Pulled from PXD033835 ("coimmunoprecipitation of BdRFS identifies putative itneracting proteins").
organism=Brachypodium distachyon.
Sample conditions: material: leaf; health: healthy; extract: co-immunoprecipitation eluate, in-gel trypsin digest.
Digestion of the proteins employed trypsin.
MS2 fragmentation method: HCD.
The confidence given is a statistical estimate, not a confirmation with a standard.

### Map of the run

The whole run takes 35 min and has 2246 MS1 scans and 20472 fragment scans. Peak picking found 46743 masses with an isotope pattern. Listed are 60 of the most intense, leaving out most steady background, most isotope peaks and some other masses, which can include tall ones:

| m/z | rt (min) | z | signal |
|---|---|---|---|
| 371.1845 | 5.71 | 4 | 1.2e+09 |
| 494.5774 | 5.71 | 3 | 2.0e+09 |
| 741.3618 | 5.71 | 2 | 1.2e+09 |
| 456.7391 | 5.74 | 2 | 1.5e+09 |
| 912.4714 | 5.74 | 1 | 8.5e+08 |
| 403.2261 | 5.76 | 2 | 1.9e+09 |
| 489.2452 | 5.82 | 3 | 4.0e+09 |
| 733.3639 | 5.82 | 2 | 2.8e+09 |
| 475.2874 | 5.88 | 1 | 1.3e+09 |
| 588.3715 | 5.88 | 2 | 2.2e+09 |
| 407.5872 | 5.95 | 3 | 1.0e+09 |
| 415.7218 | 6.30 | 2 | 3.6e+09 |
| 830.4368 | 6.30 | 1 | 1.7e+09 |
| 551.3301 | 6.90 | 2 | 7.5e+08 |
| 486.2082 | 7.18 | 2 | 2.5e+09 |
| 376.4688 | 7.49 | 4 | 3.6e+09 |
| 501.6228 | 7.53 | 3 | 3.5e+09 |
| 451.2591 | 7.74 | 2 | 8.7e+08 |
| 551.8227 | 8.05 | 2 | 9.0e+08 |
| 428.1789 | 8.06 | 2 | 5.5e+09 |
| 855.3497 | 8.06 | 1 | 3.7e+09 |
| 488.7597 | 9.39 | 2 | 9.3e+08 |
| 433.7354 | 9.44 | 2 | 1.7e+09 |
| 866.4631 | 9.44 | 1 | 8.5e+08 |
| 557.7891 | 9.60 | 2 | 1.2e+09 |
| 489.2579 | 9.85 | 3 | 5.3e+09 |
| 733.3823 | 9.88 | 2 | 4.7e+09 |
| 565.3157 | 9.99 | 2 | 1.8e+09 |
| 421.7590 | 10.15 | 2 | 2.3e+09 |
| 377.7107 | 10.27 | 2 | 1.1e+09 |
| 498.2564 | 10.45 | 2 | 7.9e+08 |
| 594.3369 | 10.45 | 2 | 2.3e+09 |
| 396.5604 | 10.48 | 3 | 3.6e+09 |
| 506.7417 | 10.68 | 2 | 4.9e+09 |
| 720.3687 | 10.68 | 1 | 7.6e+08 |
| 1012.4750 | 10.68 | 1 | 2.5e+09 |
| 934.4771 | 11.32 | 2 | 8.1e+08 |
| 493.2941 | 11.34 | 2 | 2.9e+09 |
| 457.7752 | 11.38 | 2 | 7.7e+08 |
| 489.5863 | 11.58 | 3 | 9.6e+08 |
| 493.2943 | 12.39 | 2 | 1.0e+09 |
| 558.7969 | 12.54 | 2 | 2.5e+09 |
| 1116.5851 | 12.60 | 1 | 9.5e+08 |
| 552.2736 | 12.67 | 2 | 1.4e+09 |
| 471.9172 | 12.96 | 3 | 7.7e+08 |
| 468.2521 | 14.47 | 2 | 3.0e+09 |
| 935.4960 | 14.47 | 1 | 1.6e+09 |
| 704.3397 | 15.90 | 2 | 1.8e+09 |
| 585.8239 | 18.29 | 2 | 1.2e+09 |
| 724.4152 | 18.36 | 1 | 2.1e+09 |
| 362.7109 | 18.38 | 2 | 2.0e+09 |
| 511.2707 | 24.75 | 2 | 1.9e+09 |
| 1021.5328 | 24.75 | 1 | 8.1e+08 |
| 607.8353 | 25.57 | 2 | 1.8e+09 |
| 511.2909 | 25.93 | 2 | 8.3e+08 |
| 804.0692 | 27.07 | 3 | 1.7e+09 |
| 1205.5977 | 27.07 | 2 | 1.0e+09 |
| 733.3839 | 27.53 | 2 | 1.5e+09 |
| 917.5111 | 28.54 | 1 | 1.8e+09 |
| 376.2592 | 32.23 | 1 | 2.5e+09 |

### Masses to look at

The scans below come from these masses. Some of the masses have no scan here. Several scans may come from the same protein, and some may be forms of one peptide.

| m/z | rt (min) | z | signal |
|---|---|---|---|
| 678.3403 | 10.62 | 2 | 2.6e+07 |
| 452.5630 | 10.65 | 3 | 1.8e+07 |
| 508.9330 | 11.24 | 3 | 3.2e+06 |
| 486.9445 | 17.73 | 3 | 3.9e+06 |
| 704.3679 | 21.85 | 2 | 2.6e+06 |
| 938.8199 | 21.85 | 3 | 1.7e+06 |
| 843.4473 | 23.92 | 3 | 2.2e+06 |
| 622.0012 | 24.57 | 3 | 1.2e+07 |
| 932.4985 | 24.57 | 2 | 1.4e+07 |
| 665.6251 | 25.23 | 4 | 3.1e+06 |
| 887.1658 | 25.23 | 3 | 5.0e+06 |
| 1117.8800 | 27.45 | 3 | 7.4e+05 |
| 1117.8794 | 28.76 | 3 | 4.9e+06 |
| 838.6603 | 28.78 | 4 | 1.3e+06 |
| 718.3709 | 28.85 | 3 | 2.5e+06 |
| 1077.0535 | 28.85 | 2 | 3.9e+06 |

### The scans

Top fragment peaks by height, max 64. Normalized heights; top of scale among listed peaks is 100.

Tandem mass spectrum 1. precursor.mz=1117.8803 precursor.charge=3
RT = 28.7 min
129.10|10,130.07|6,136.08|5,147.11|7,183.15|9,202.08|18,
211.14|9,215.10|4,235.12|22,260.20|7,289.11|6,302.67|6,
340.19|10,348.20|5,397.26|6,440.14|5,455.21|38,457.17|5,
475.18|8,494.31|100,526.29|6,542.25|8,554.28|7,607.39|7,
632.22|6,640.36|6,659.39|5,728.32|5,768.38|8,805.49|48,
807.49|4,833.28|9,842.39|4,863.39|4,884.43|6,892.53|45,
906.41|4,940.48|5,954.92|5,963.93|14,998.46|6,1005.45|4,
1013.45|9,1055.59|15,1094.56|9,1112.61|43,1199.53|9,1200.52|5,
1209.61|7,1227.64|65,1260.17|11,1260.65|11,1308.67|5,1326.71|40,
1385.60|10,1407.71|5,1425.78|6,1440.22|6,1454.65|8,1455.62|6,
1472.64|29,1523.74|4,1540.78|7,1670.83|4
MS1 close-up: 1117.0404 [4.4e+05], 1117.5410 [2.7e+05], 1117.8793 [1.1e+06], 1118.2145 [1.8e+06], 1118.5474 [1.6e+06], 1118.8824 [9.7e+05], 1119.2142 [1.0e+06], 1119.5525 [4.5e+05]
Proposed peptide: SNSGEGGEDPIRWSPLEDVVDGYSPTLPHLK
How sure: 99%
Alternatives: n/a
Source protein: glutamate synthase (ferredoxin) (LOC100827937, I1GRK9)
Peak identities: 147.11 is y1 +K, 260.20 is y2 +L, 397.26 is y3 +H, 494.31 is y4 +P, 607.39 is y5 +L, 805.49 is y7 +PT, 892.53 is y8 +S, 1055.59 is y9 +Y, 1112.61 is y10 +G, 1227.64 is y11 +D, 1326.71 is y12 +V, 1425.78 is y13 +V, 1540.78 is y14 +D, 1260.17 is y22^2, 202.08 is b2 +SN, 289.11 is b3 +S, 475.18 is b5 +GE, 833.28 is b9, 1199.53 is b12 +PIR, 1385.60 is b13 +W, 1472.64 is b14 +S, 906.41 is b17^2 +PLE, 963.93 is b18^2 +D, 1013.45 is b19^2 +V, 129.10 is y1-H2O, 1523.74 is y28-NH3^2, 457.17 is b5-H2O, 1454.65 is b14-H2O, 1455.62 is b14-NH3, 728.32 is b14-NH3^2, 954.92 is b18-H2O^2, 183.15 is internal PI-CO, 211.14 is internal PI, 215.10 is internal DV, 235.12 is internal PH, 340.19 is internal PLE, 348.20 is internal LPH, 455.21 is internal EDPI, 554.28 is internal PLEDV, 640.36 is internal PIRWS, 659.39 is internal PTLPHL, 136.08 is imm Y

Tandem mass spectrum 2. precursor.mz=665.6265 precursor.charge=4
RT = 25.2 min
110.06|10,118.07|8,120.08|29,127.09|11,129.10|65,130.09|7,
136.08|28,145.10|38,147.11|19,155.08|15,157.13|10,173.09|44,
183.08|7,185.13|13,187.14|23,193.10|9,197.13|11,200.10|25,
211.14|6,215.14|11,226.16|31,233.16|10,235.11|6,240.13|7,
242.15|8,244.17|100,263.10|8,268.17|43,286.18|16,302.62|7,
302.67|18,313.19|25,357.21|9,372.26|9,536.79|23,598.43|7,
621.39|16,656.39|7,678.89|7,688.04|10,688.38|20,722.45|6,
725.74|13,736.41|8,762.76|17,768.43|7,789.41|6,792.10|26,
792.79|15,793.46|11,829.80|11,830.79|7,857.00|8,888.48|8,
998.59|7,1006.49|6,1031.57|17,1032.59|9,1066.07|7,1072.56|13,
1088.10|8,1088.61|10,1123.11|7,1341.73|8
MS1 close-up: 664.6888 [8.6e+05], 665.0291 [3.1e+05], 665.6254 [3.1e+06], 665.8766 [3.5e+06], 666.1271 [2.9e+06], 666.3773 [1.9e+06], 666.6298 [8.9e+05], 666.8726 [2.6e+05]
Proposed peptide: ATLAQLGYEKLDDITGRTDLLKPK
How sure: 99%
Alternatives: n/a
Source protein: glutamate synthase (ferredoxin) (LOC100827937, I1GRK9)
Peak identities: 147.11 is y1 +K, 244.17 is y2 +P, 372.26 is y3 +K, 598.43 is y5 +LL, 621.39 is y11^2, 678.89 is y12^2 +D, 736.41 is y13^2 +D, 857.00 is y15^2 +KL, 1031.57 is y18^2 +GYE, 688.04 is y18^3, 1088.10 is y19^2 +L, 725.74 is y19^3, 768.43 is y20^3 +Q, 792.10 is y21^3 +A, 829.80 is y22^3 +L, 173.09 is b2 +AT, 286.18 is b3 +L, 357.21 is b4 +A, 129.10 is y1-H2O, 130.09 is y1-NH3, 226.16 is y2-H2O, 155.08 is b2-H2O, 268.17 is b3-H2O, 145.10 is a2, 157.13 is internal LA-CO, 185.13 is internal LA, 187.14 is internal TL-CO, 197.13 is internal TL-H2O, 200.10 is internal AQ, 215.14 is internal TL, 242.15 is internal QL, 313.19 is internal LAQ, 136.08 is imm Y, 688.38 is y18^3 13C

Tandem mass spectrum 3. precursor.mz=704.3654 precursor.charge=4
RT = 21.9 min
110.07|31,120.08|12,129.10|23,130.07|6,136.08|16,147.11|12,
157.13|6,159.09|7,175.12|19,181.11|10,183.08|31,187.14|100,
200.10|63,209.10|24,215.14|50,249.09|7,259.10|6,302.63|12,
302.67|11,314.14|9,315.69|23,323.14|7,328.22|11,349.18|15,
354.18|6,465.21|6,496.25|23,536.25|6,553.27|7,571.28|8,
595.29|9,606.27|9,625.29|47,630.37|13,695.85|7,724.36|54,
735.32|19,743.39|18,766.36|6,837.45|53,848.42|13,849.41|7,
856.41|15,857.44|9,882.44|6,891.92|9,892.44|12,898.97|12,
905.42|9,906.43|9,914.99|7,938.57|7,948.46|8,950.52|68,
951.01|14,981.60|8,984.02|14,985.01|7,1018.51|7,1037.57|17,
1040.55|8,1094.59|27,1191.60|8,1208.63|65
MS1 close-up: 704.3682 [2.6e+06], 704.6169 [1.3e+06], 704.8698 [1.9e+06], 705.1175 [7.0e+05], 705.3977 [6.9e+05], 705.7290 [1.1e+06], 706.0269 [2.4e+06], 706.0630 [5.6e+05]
Proposed peptide: HAGGPWELGLTETHQTLIQN[Deamidated]GLRER
How sure: 85%
Alternatives: n/a
Source protein: glutamate synthase (ferredoxin) (LOC100827937, I1GRK9)
Peak identities: 175.12 is y1 +R, 630.37 is y5, 315.69 is y5^2, 898.97 is y15^2, 984.02 is y17^2 +GL, 1040.55 is y18^2 +L, 209.10 is b2 +HA, 323.14 is b4 +GG, 606.27 is b6 +PW, 735.32 is b7 +E, 905.42 is b9 +LG, 1018.51 is b10 +L, 849.41 is b16-H2O^2, 906.43 is b17-NH3^2, 181.11 is a2, 110.07 is imm H, 159.09 is imm W

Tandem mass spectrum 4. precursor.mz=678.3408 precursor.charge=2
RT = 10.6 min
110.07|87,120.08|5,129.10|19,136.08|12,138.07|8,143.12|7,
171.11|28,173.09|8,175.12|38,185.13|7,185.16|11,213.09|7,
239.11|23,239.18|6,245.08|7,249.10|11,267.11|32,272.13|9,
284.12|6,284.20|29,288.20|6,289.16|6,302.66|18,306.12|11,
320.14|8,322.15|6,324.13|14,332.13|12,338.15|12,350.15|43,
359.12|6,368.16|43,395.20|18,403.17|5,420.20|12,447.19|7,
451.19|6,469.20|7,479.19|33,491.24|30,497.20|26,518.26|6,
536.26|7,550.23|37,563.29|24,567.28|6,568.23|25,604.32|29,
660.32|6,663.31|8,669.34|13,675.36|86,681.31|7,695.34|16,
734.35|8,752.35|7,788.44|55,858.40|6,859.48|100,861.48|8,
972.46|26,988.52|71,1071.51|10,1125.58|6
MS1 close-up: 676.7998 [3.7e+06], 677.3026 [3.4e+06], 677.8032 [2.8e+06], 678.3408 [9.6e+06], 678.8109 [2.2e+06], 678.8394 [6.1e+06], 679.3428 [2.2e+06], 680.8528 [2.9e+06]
Proposed peptide: ETHEAIAIAMNR
How sure: 99%
Alternatives: n/a
Source protein: glutamate synthase (ferredoxin) (LOC100827937, I1GRK9)
Peak identities: 175.12 is y1 +R, 289.16 is y2 +N, 420.20 is y3 +M, 491.24 is y4 +A, 604.32 is y5 +I, 675.36 is y6 +A, 788.44 is y7 +I, 859.48 is y8 +A, 988.52 is y9 +E, 1125.58 is y10 +H, 563.29 is y10^2, 368.16 is b3 +ETH, 497.20 is b4 +E, 568.23 is b5 +A, 681.31 is b6 +I, 752.35 is b7 +A, 272.13 is y2-NH3, 403.17 is y3-NH3, 213.09 is b2-H2O, 350.15 is b3-H2O, 479.19 is b4-H2O, 550.23 is b5-H2O, 663.31 is b6-H2O, 734.35 is b7-H2O, 469.20 is a4, 669.34 is prec-H2O^2, 185.13 is internal AI, 239.11 is internal TH, 249.10 is internal HE-H2O, 267.11 is internal HE, 320.14 is internal HEA-H2O, 338.15 is internal HEA, 110.07 is imm H

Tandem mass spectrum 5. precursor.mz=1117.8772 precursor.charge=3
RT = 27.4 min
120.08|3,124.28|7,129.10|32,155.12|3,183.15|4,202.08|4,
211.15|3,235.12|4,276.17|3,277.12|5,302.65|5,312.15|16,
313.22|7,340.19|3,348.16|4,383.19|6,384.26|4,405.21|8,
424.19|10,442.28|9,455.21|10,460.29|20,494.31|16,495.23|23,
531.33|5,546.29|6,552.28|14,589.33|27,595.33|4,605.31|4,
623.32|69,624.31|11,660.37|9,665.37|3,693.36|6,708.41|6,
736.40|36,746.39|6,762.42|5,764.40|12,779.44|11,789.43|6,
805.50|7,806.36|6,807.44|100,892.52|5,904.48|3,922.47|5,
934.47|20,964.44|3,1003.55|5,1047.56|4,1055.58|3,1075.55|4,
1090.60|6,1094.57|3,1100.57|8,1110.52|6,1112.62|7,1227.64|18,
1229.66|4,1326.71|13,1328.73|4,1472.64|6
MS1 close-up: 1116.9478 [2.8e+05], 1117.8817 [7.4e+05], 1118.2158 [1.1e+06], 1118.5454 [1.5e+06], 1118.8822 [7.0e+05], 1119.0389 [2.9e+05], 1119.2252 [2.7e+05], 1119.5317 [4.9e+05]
Same precursor as scan 1. Shared peaks include scan 1's b14, y4, y7, y8, y9, y10, y11 and y12.
Proposed peptide: SNSGEGGEDPIRWSPLEDVVDGYSPTLPHLK
How sure: 90%
Alternatives: n/a
Source protein: glutamate synthase (ferredoxin) (LOC100827937, I1GRK9)
Peak identities: 494.31 is y4, 805.50 is y7 +PTL, 892.52 is y8 +S, 1055.58 is y9 +Y, 1112.62 is y10 +G, 1227.64 is y11 +D, 1326.71 is y12 +V, 202.08 is b2 +SN, 1472.64 is b14, 129.10 is y1-H2O, 605.31 is y11-H2O^2

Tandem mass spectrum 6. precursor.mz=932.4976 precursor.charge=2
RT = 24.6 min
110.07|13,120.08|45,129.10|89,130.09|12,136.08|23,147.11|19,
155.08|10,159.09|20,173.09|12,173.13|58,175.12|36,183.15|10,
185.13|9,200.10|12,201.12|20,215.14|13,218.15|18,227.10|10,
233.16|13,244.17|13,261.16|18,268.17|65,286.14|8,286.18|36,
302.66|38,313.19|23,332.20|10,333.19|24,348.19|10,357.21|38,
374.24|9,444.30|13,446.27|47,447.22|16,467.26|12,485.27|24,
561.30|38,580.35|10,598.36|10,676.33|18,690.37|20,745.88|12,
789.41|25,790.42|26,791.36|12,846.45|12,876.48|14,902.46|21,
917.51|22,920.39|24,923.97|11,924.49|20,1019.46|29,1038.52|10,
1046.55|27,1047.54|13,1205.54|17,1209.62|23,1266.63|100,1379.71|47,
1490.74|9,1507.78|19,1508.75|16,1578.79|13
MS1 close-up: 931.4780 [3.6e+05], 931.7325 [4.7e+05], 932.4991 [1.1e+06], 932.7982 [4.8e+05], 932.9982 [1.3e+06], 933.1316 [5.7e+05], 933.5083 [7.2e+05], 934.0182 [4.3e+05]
Relative to scan 2, the neutral mass is about 795.50 Da lighter. The peaks in common include that scan's b2, b3 and b4.
Proposed peptide: ATLAQLGYEKLDDITGR
How sure: 99%
Alternatives: n/a
Source protein: glutamate synthase (ferredoxin) (LOC100827937, I1GRK9)
Peak identities: 175.12 is y1 +R, 333.19 is y3 +TG, 446.27 is y4 +I, 561.30 is y5 +D, 676.33 is y6 +D, 789.41 is y7 +L, 917.51 is y8 +K, 1046.55 is y9 +E, 1209.62 is y10 +Y, 1266.63 is y11 +G, 1379.71 is y12 +L, 1507.78 is y13 +Q, 846.45 is y15^2 +LA, 173.09 is b2 +AT, 286.18 is b3 +L, 357.21 is b4 +A, 485.27 is b5 +Q, 598.36 is b6 +L, 1490.74 is y13-NH3, 745.88 is y13-NH3^2, 155.08 is b2-H2O, 268.17 is b3-H2O, 467.26 is b5-H2O, 580.35 is b6-H2O, 185.13 is internal LA, 200.10 is internal AQ, 215.14 is internal TL, 313.19 is internal LAQ, 136.08 is imm Y, 790.42 is y7 13C

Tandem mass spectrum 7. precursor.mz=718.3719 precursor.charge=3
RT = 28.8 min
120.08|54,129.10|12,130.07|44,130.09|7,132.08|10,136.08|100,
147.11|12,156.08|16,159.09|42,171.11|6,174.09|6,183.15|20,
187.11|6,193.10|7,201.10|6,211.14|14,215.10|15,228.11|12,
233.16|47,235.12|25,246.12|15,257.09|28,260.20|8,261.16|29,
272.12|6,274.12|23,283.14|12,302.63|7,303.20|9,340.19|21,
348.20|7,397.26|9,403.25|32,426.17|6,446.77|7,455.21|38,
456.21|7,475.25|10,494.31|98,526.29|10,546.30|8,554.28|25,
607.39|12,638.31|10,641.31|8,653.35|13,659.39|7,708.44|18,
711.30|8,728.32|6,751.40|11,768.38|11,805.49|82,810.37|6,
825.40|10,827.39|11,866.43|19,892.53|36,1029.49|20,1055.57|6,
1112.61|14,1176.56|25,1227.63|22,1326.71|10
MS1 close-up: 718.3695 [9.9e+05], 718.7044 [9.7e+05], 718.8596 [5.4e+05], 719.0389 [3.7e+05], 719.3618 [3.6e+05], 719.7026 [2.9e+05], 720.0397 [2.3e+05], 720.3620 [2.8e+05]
Compared with scan 5, this peptide measures about 1198.52 Da lighter. Recurring here: that scan's y4, y7, y8, y10, y11 and y12. Moved by the same mass: scan 5's b14 to 274.12 (b2 here).
Proposed peptide: WSPLEDVVDGYSPTLPHLK
How sure: 99%
Alternatives: n/a
Source protein: glutamate synthase (ferredoxin) (LOC100827937, I1GRK9)
Peak identities: 147.11 is y1 +K, 260.20 is y2 +L, 397.26 is y3 +H, 494.31 is y4 +P, 607.39 is y5 +L, 708.44 is y6 +T, 805.49 is y7 +P, 403.25 is y7^2, 892.53 is y8 +S, 446.77 is y8^2, 1112.61 is y10 +GY, 1227.63 is y11 +D, 1326.71 is y12 +V, 274.12 is b2 +WS, 728.32 is b6, 827.39 is b7 +V, 129.10 is y1-H2O, 130.09 is y1-NH3, 246.12 is a2, 183.15 is internal PL-CO, 187.11 is internal DV-CO, 211.14 is internal PL, 215.10 is internal DV, 235.12 is internal PH, 272.12 is internal VDG, 340.19 is internal PLE, 348.20 is internal LPH, 455.21 is internal PLED, 546.30 is internal PTLPH, 554.28 is internal PLEDV, 653.35 is internal PLEDVV, 659.39 is internal PTLPHL, 136.08 is imm Y, 159.09 is imm W

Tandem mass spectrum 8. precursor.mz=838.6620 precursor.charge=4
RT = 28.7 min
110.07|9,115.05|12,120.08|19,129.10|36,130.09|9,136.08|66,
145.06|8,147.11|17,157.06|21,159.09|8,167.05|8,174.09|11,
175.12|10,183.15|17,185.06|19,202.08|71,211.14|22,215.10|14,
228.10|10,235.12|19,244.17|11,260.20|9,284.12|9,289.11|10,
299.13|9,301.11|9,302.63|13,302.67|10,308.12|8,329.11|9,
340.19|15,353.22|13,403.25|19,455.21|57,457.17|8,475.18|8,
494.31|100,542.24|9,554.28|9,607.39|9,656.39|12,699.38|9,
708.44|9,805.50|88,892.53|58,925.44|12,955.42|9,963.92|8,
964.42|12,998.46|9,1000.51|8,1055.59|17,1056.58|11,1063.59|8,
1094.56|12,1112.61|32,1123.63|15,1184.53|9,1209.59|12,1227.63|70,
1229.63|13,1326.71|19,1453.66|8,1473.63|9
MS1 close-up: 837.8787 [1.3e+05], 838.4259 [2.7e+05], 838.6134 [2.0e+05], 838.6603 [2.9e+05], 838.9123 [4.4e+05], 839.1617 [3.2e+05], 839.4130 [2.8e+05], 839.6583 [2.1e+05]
The same neutral mass as scan 1, at another charge and at about the same time. The peaks in common include that scan's y4, y5, y7, y8, y9, y10, y11 and y12.
Proposed peptide: SNSGEGGEDPIRWSPLEDVVDGYSPTLPHLK
How sure: 99%
Alternatives: n/a
Source protein: glutamate synthase (ferredoxin) (LOC100827937, I1GRK9)
Peak identities: 147.11 is y1 +K, 260.20 is y2 +L, 494.31 is y4 +PH, 607.39 is y5 +L, 708.44 is y6 +T, 805.50 is y7 +P, 403.25 is y7^2, 892.53 is y8 +S, 1055.59 is y9 +Y, 1112.61 is y10 +G, 1227.63 is y11 +D, 1326.71 is y12 +V, 202.08 is b2 +SN, 289.11 is b3 +S, 475.18 is b5 +GE, 963.92 is b18^2, 129.10 is y1-H2O, 130.09 is y1-NH3, 185.06 is b2-NH3, 329.11 is b4-NH3, 457.17 is b5-H2O, 955.42 is b18-NH3^2, 174.09 is a2, 115.05 is internal GG, 145.06 is internal SG, 183.15 is internal PI-CO, 211.14 is internal PI, 215.10 is internal DV, 235.12 is internal PH, 301.11 is internal GEGG, 308.12 is internal GYS, 340.19 is internal PLE, 455.21 is internal EDPI, 554.28 is internal PLEDV, 110.07 is imm H, 136.08 is imm Y, 159.09 is imm W, 964.42 is b18^2 13C

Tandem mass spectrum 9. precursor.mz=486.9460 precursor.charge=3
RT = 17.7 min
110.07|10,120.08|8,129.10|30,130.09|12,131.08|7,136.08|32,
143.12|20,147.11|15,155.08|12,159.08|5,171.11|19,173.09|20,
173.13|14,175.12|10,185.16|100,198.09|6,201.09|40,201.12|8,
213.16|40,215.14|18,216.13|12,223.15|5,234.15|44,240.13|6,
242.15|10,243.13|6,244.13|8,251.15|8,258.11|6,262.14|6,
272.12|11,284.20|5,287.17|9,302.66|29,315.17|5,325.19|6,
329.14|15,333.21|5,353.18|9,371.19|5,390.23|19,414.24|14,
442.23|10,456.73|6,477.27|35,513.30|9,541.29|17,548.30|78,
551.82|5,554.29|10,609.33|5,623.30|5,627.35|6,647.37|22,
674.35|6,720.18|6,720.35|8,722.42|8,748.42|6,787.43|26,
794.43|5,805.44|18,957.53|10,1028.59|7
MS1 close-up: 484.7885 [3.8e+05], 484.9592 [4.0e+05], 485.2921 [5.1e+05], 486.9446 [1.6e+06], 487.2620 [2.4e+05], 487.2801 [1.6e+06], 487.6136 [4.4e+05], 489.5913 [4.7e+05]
Proposed peptide: LVAEAGIGTVASGVSK
How sure: 99%
Alternatives: n/a
Source protein: glutamate synthase (ferredoxin) (LOC100827937, I1GRK9)
Peak identities: 147.11 is y1 +K, 234.15 is y2 +S, 333.21 is y3 +V, 390.23 is y4 +G, 477.27 is y5 +S, 548.30 is y6 +A, 647.37 is y7 +V, 748.42 is y8 +T, 805.44 is y9 +G, 213.16 is b2 +LV, 284.20 is b3 +A, 541.29 is b6 +EAG, 129.10 is y1-H2O, 130.09 is y1-NH3, 216.13 is y2-H2O, 787.43 is y9-H2O, 185.16 is a2, 131.08 is internal GT-CO, 143.12 is internal VA-CO, 159.08 is internal GT, 171.11 is internal VA, 173.09 is internal AE-CO, 173.13 is internal TV-CO, 201.09 is internal AE, 201.12 is internal TV, 242.15 is internal AGI, 244.13 is internal SGV, 258.11 is internal EAG, 272.12 is internal AEA, 315.17 is internal VASG, 329.14 is internal AEAG, 371.19 is internal VAEA

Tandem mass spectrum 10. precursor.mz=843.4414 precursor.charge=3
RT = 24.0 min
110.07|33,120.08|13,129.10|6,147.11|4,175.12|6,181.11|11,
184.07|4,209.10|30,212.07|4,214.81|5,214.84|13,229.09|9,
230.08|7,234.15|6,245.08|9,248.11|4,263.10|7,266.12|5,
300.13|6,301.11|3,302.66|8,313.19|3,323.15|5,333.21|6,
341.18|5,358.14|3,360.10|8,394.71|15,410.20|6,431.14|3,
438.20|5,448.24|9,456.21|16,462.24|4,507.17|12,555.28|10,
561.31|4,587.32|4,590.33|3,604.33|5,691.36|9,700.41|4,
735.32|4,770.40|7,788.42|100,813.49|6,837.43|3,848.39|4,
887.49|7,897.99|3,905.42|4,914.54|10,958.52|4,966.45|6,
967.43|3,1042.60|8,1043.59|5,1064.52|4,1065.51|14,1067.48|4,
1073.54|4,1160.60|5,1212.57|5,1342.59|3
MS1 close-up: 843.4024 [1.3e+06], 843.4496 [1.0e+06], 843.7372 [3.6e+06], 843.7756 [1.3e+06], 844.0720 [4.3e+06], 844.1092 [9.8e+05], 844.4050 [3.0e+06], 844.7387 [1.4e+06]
Against scan 3, this peptide measures about 286.13 Da lighter. Recurring here: that scan's b2, b4, b7, b9 and y1.
Proposed peptide: HAGGPWELGLTETHQTLIQNGLR
How sure: 99%
Alternatives: n/a
Source protein: glutamate synthase (ferredoxin) (LOC100827937, I1GRK9)
Peak identities: 175.12 is y1 +R, 587.32 is y5, 700.41 is y6 +I, 813.49 is y7 +L, 914.54 is y8 +T, 1042.60 is y9 +Q, 590.33 is y10^2 +H, 1160.60 is y21^2, 209.10 is b2 +HA, 266.12 is b3 +G, 323.15 is b4 +G, 735.32 is b7 +PWE, 848.39 is b8 +L, 905.42 is b9 +G, 248.11 is b3-H2O, 181.11 is a2, 837.43 is prec-H2O^3, 300.13 is internal QNG, 110.07 is imm H

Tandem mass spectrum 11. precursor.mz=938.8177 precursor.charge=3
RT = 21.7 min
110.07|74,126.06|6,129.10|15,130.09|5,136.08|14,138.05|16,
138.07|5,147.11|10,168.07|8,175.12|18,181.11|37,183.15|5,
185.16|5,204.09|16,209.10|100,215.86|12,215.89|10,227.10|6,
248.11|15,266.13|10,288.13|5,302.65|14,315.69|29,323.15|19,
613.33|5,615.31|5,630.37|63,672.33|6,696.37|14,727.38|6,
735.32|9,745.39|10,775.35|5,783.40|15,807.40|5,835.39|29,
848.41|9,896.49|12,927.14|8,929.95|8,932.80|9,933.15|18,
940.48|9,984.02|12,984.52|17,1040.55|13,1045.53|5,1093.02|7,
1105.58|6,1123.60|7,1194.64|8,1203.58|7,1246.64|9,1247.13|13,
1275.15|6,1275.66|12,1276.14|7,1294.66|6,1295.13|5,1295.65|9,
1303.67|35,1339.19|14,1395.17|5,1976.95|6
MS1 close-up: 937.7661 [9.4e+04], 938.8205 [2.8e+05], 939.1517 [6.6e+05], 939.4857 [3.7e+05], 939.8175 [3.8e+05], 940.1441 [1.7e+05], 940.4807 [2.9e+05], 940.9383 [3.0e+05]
Same neutral mass as scan 3, in a different charge state and at about the same time. The peaks in common include that scan's b2, b4, b7, y1, y5, y5^2, y17^2 and y18^2.
Proposed peptide: HAGGPWELGLTETHQTLIQN[Deamidated]GLRER
How sure: 90%
Alternatives: n/a
Source protein: glutamate synthase (ferredoxin) (LOC100827937, I1GRK9)
Peak identities: 175.12 is y1 +R, 630.37 is y5, 315.69 is y5^2, 745.39 is y6 +N[Deamidated], 984.02 is y17^2, 1040.55 is y18^2 +L, 1246.64 is y21^2 +PWE, 1275.15 is y22^2 +G, 1303.67 is y23^2 +G, 1339.19 is y24^2 +A, 209.10 is b2 +HA, 266.13 is b3 +G, 323.15 is b4 +G, 735.32 is b7 +PWE, 848.41 is b8 +L, 1093.02 is b20^2, 613.33 is y5-NH3, 727.38 is y6-H2O, 1294.66 is y23-H2O^2, 248.11 is b3-H2O, 1247.13 is b23-H2O^2, 181.11 is a2, 932.80 is prec-H2O^3, 933.15 is prec-NH3^3, 696.37 is internal PWELGL, 110.07 is imm H, 984.52 is y17^2 13C

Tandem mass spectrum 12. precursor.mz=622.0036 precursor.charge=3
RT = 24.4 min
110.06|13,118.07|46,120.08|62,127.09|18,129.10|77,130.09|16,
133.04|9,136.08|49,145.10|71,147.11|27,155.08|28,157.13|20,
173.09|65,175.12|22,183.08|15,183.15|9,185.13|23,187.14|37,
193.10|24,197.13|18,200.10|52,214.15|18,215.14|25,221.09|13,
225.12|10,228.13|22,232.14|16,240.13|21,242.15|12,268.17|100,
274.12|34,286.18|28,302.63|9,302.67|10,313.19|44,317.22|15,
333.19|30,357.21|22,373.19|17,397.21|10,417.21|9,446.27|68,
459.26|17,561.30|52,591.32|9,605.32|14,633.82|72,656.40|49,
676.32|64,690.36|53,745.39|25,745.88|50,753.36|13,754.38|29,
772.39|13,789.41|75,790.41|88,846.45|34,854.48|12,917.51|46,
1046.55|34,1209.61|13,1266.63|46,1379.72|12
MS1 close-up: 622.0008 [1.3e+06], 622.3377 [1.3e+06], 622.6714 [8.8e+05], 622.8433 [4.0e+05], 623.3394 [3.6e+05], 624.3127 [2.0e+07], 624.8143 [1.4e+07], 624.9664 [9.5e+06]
Same neutral mass as scan 6, at another charge and at about the same time. Recurring here: scan 6's y6, y7, y8, y9, y10, y11, y12 and y15^2.
Proposed peptide: ATLAQLGYEKLDDITGR
How sure: 99%
Alternatives: n/a
Source protein: glutamate synthase (ferredoxin) (LOC100827937, I1GRK9)
Peak identities: 175.12 is y1 +R, 232.14 is y2 +G, 333.19 is y3 +T, 446.27 is y4 +I, 561.30 is y5 +D, 676.32 is y6 +D, 789.41 is y7 +L, 917.51 is y8 +K, 459.26 is y8^2, 1046.55 is y9 +E, 1209.61 is y10 +Y, 605.32 is y10^2, 1266.63 is y11 +G, 633.82 is y11^2, 1379.72 is y12 +L, 690.36 is y12^2, 846.45 is y15^2 +LAQ, 173.09 is b2 +AT, 286.18 is b3 +L, 357.21 is b4 +A, 772.39 is y7-NH3, 745.39 is y13-H2O^2, 745.88 is y13-NH3^2, 155.08 is b2-H2O, 268.17 is b3-H2O, 145.10 is a2, 157.13 is internal LA-CO, 185.13 is internal LA, 187.14 is internal TL-CO, 193.10 is internal GY-CO, 197.13 is internal TL-H2O, 200.10 is internal AQ, 214.15 is internal QL-CO, 215.14 is internal TL, 221.09 is internal GY, 242.15 is internal QL, 313.19 is internal LAQ, 136.08 is imm Y

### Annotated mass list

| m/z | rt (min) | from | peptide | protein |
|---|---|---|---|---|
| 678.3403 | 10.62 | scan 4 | ETHEAIAIAMNR | glutamate synthase (ferredoxin) (I1GRK9) |
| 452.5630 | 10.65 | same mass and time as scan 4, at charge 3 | ETHEAIAIAMNR | glutamate synthase (ferredoxin) (I1GRK9) |
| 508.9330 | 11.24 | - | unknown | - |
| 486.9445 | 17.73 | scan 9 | LVAEAGIGTVASGVSK | glutamate synthase (ferredoxin) (I1GRK9) |
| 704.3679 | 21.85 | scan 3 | HAGGPWELGLTETHQTLIQN[Deamidated]GLRER | glutamate synthase (ferredoxin) (I1GRK9) |
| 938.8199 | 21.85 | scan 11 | HAGGPWELGLTETHQTLIQN[Deamidated]GLRER | glutamate synthase (ferredoxin) (I1GRK9) |
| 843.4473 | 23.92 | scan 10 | HAGGPWELGLTETHQTLIQNGLR | glutamate synthase (ferredoxin) (I1GRK9) |
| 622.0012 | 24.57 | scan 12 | ATLAQLGYEKLDDITGR | glutamate synthase (ferredoxin) (I1GRK9) |
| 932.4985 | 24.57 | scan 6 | ATLAQLGYEKLDDITGR | glutamate synthase (ferredoxin) (I1GRK9) |
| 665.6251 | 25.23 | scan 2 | ATLAQLGYEKLDDITGRTDLLKPK | glutamate synthase (ferredoxin) (I1GRK9) |
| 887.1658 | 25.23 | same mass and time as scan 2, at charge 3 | ATLAQLGYEKLDDITGRTDLLKPK | glutamate synthase (ferredoxin) (I1GRK9) |
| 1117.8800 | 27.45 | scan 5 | SNSGEGGEDPIRWSPLEDVVDGYSPTLPHLK | glutamate synthase (ferredoxin) (I1GRK9) |
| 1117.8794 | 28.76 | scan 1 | SNSGEGGEDPIRWSPLEDVVDGYSPTLPHLK | glutamate synthase (ferredoxin) (I1GRK9) |
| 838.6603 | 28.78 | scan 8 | SNSGEGGEDPIRWSPLEDVVDGYSPTLPHLK | glutamate synthase (ferredoxin) (I1GRK9) |
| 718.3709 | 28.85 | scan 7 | WSPLEDVVDGYSPTLPHLK | glutamate synthase (ferredoxin) (I1GRK9) |
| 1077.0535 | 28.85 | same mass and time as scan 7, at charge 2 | WSPLEDVVDGYSPTLPHLK | glutamate synthase (ferredoxin) (I1GRK9) |

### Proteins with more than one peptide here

- Scans 1, 2, 3, 4, 5, 6, 7, 8, 9, 10, 11 and 12: 8 peptides of glutamate synthase (ferredoxin) (LOC100827937, I1GRK9). These scans cover residues 968-979, 984-1014, 1119-1134, 1159-1183 and 1267-1290 of its 1608 residues.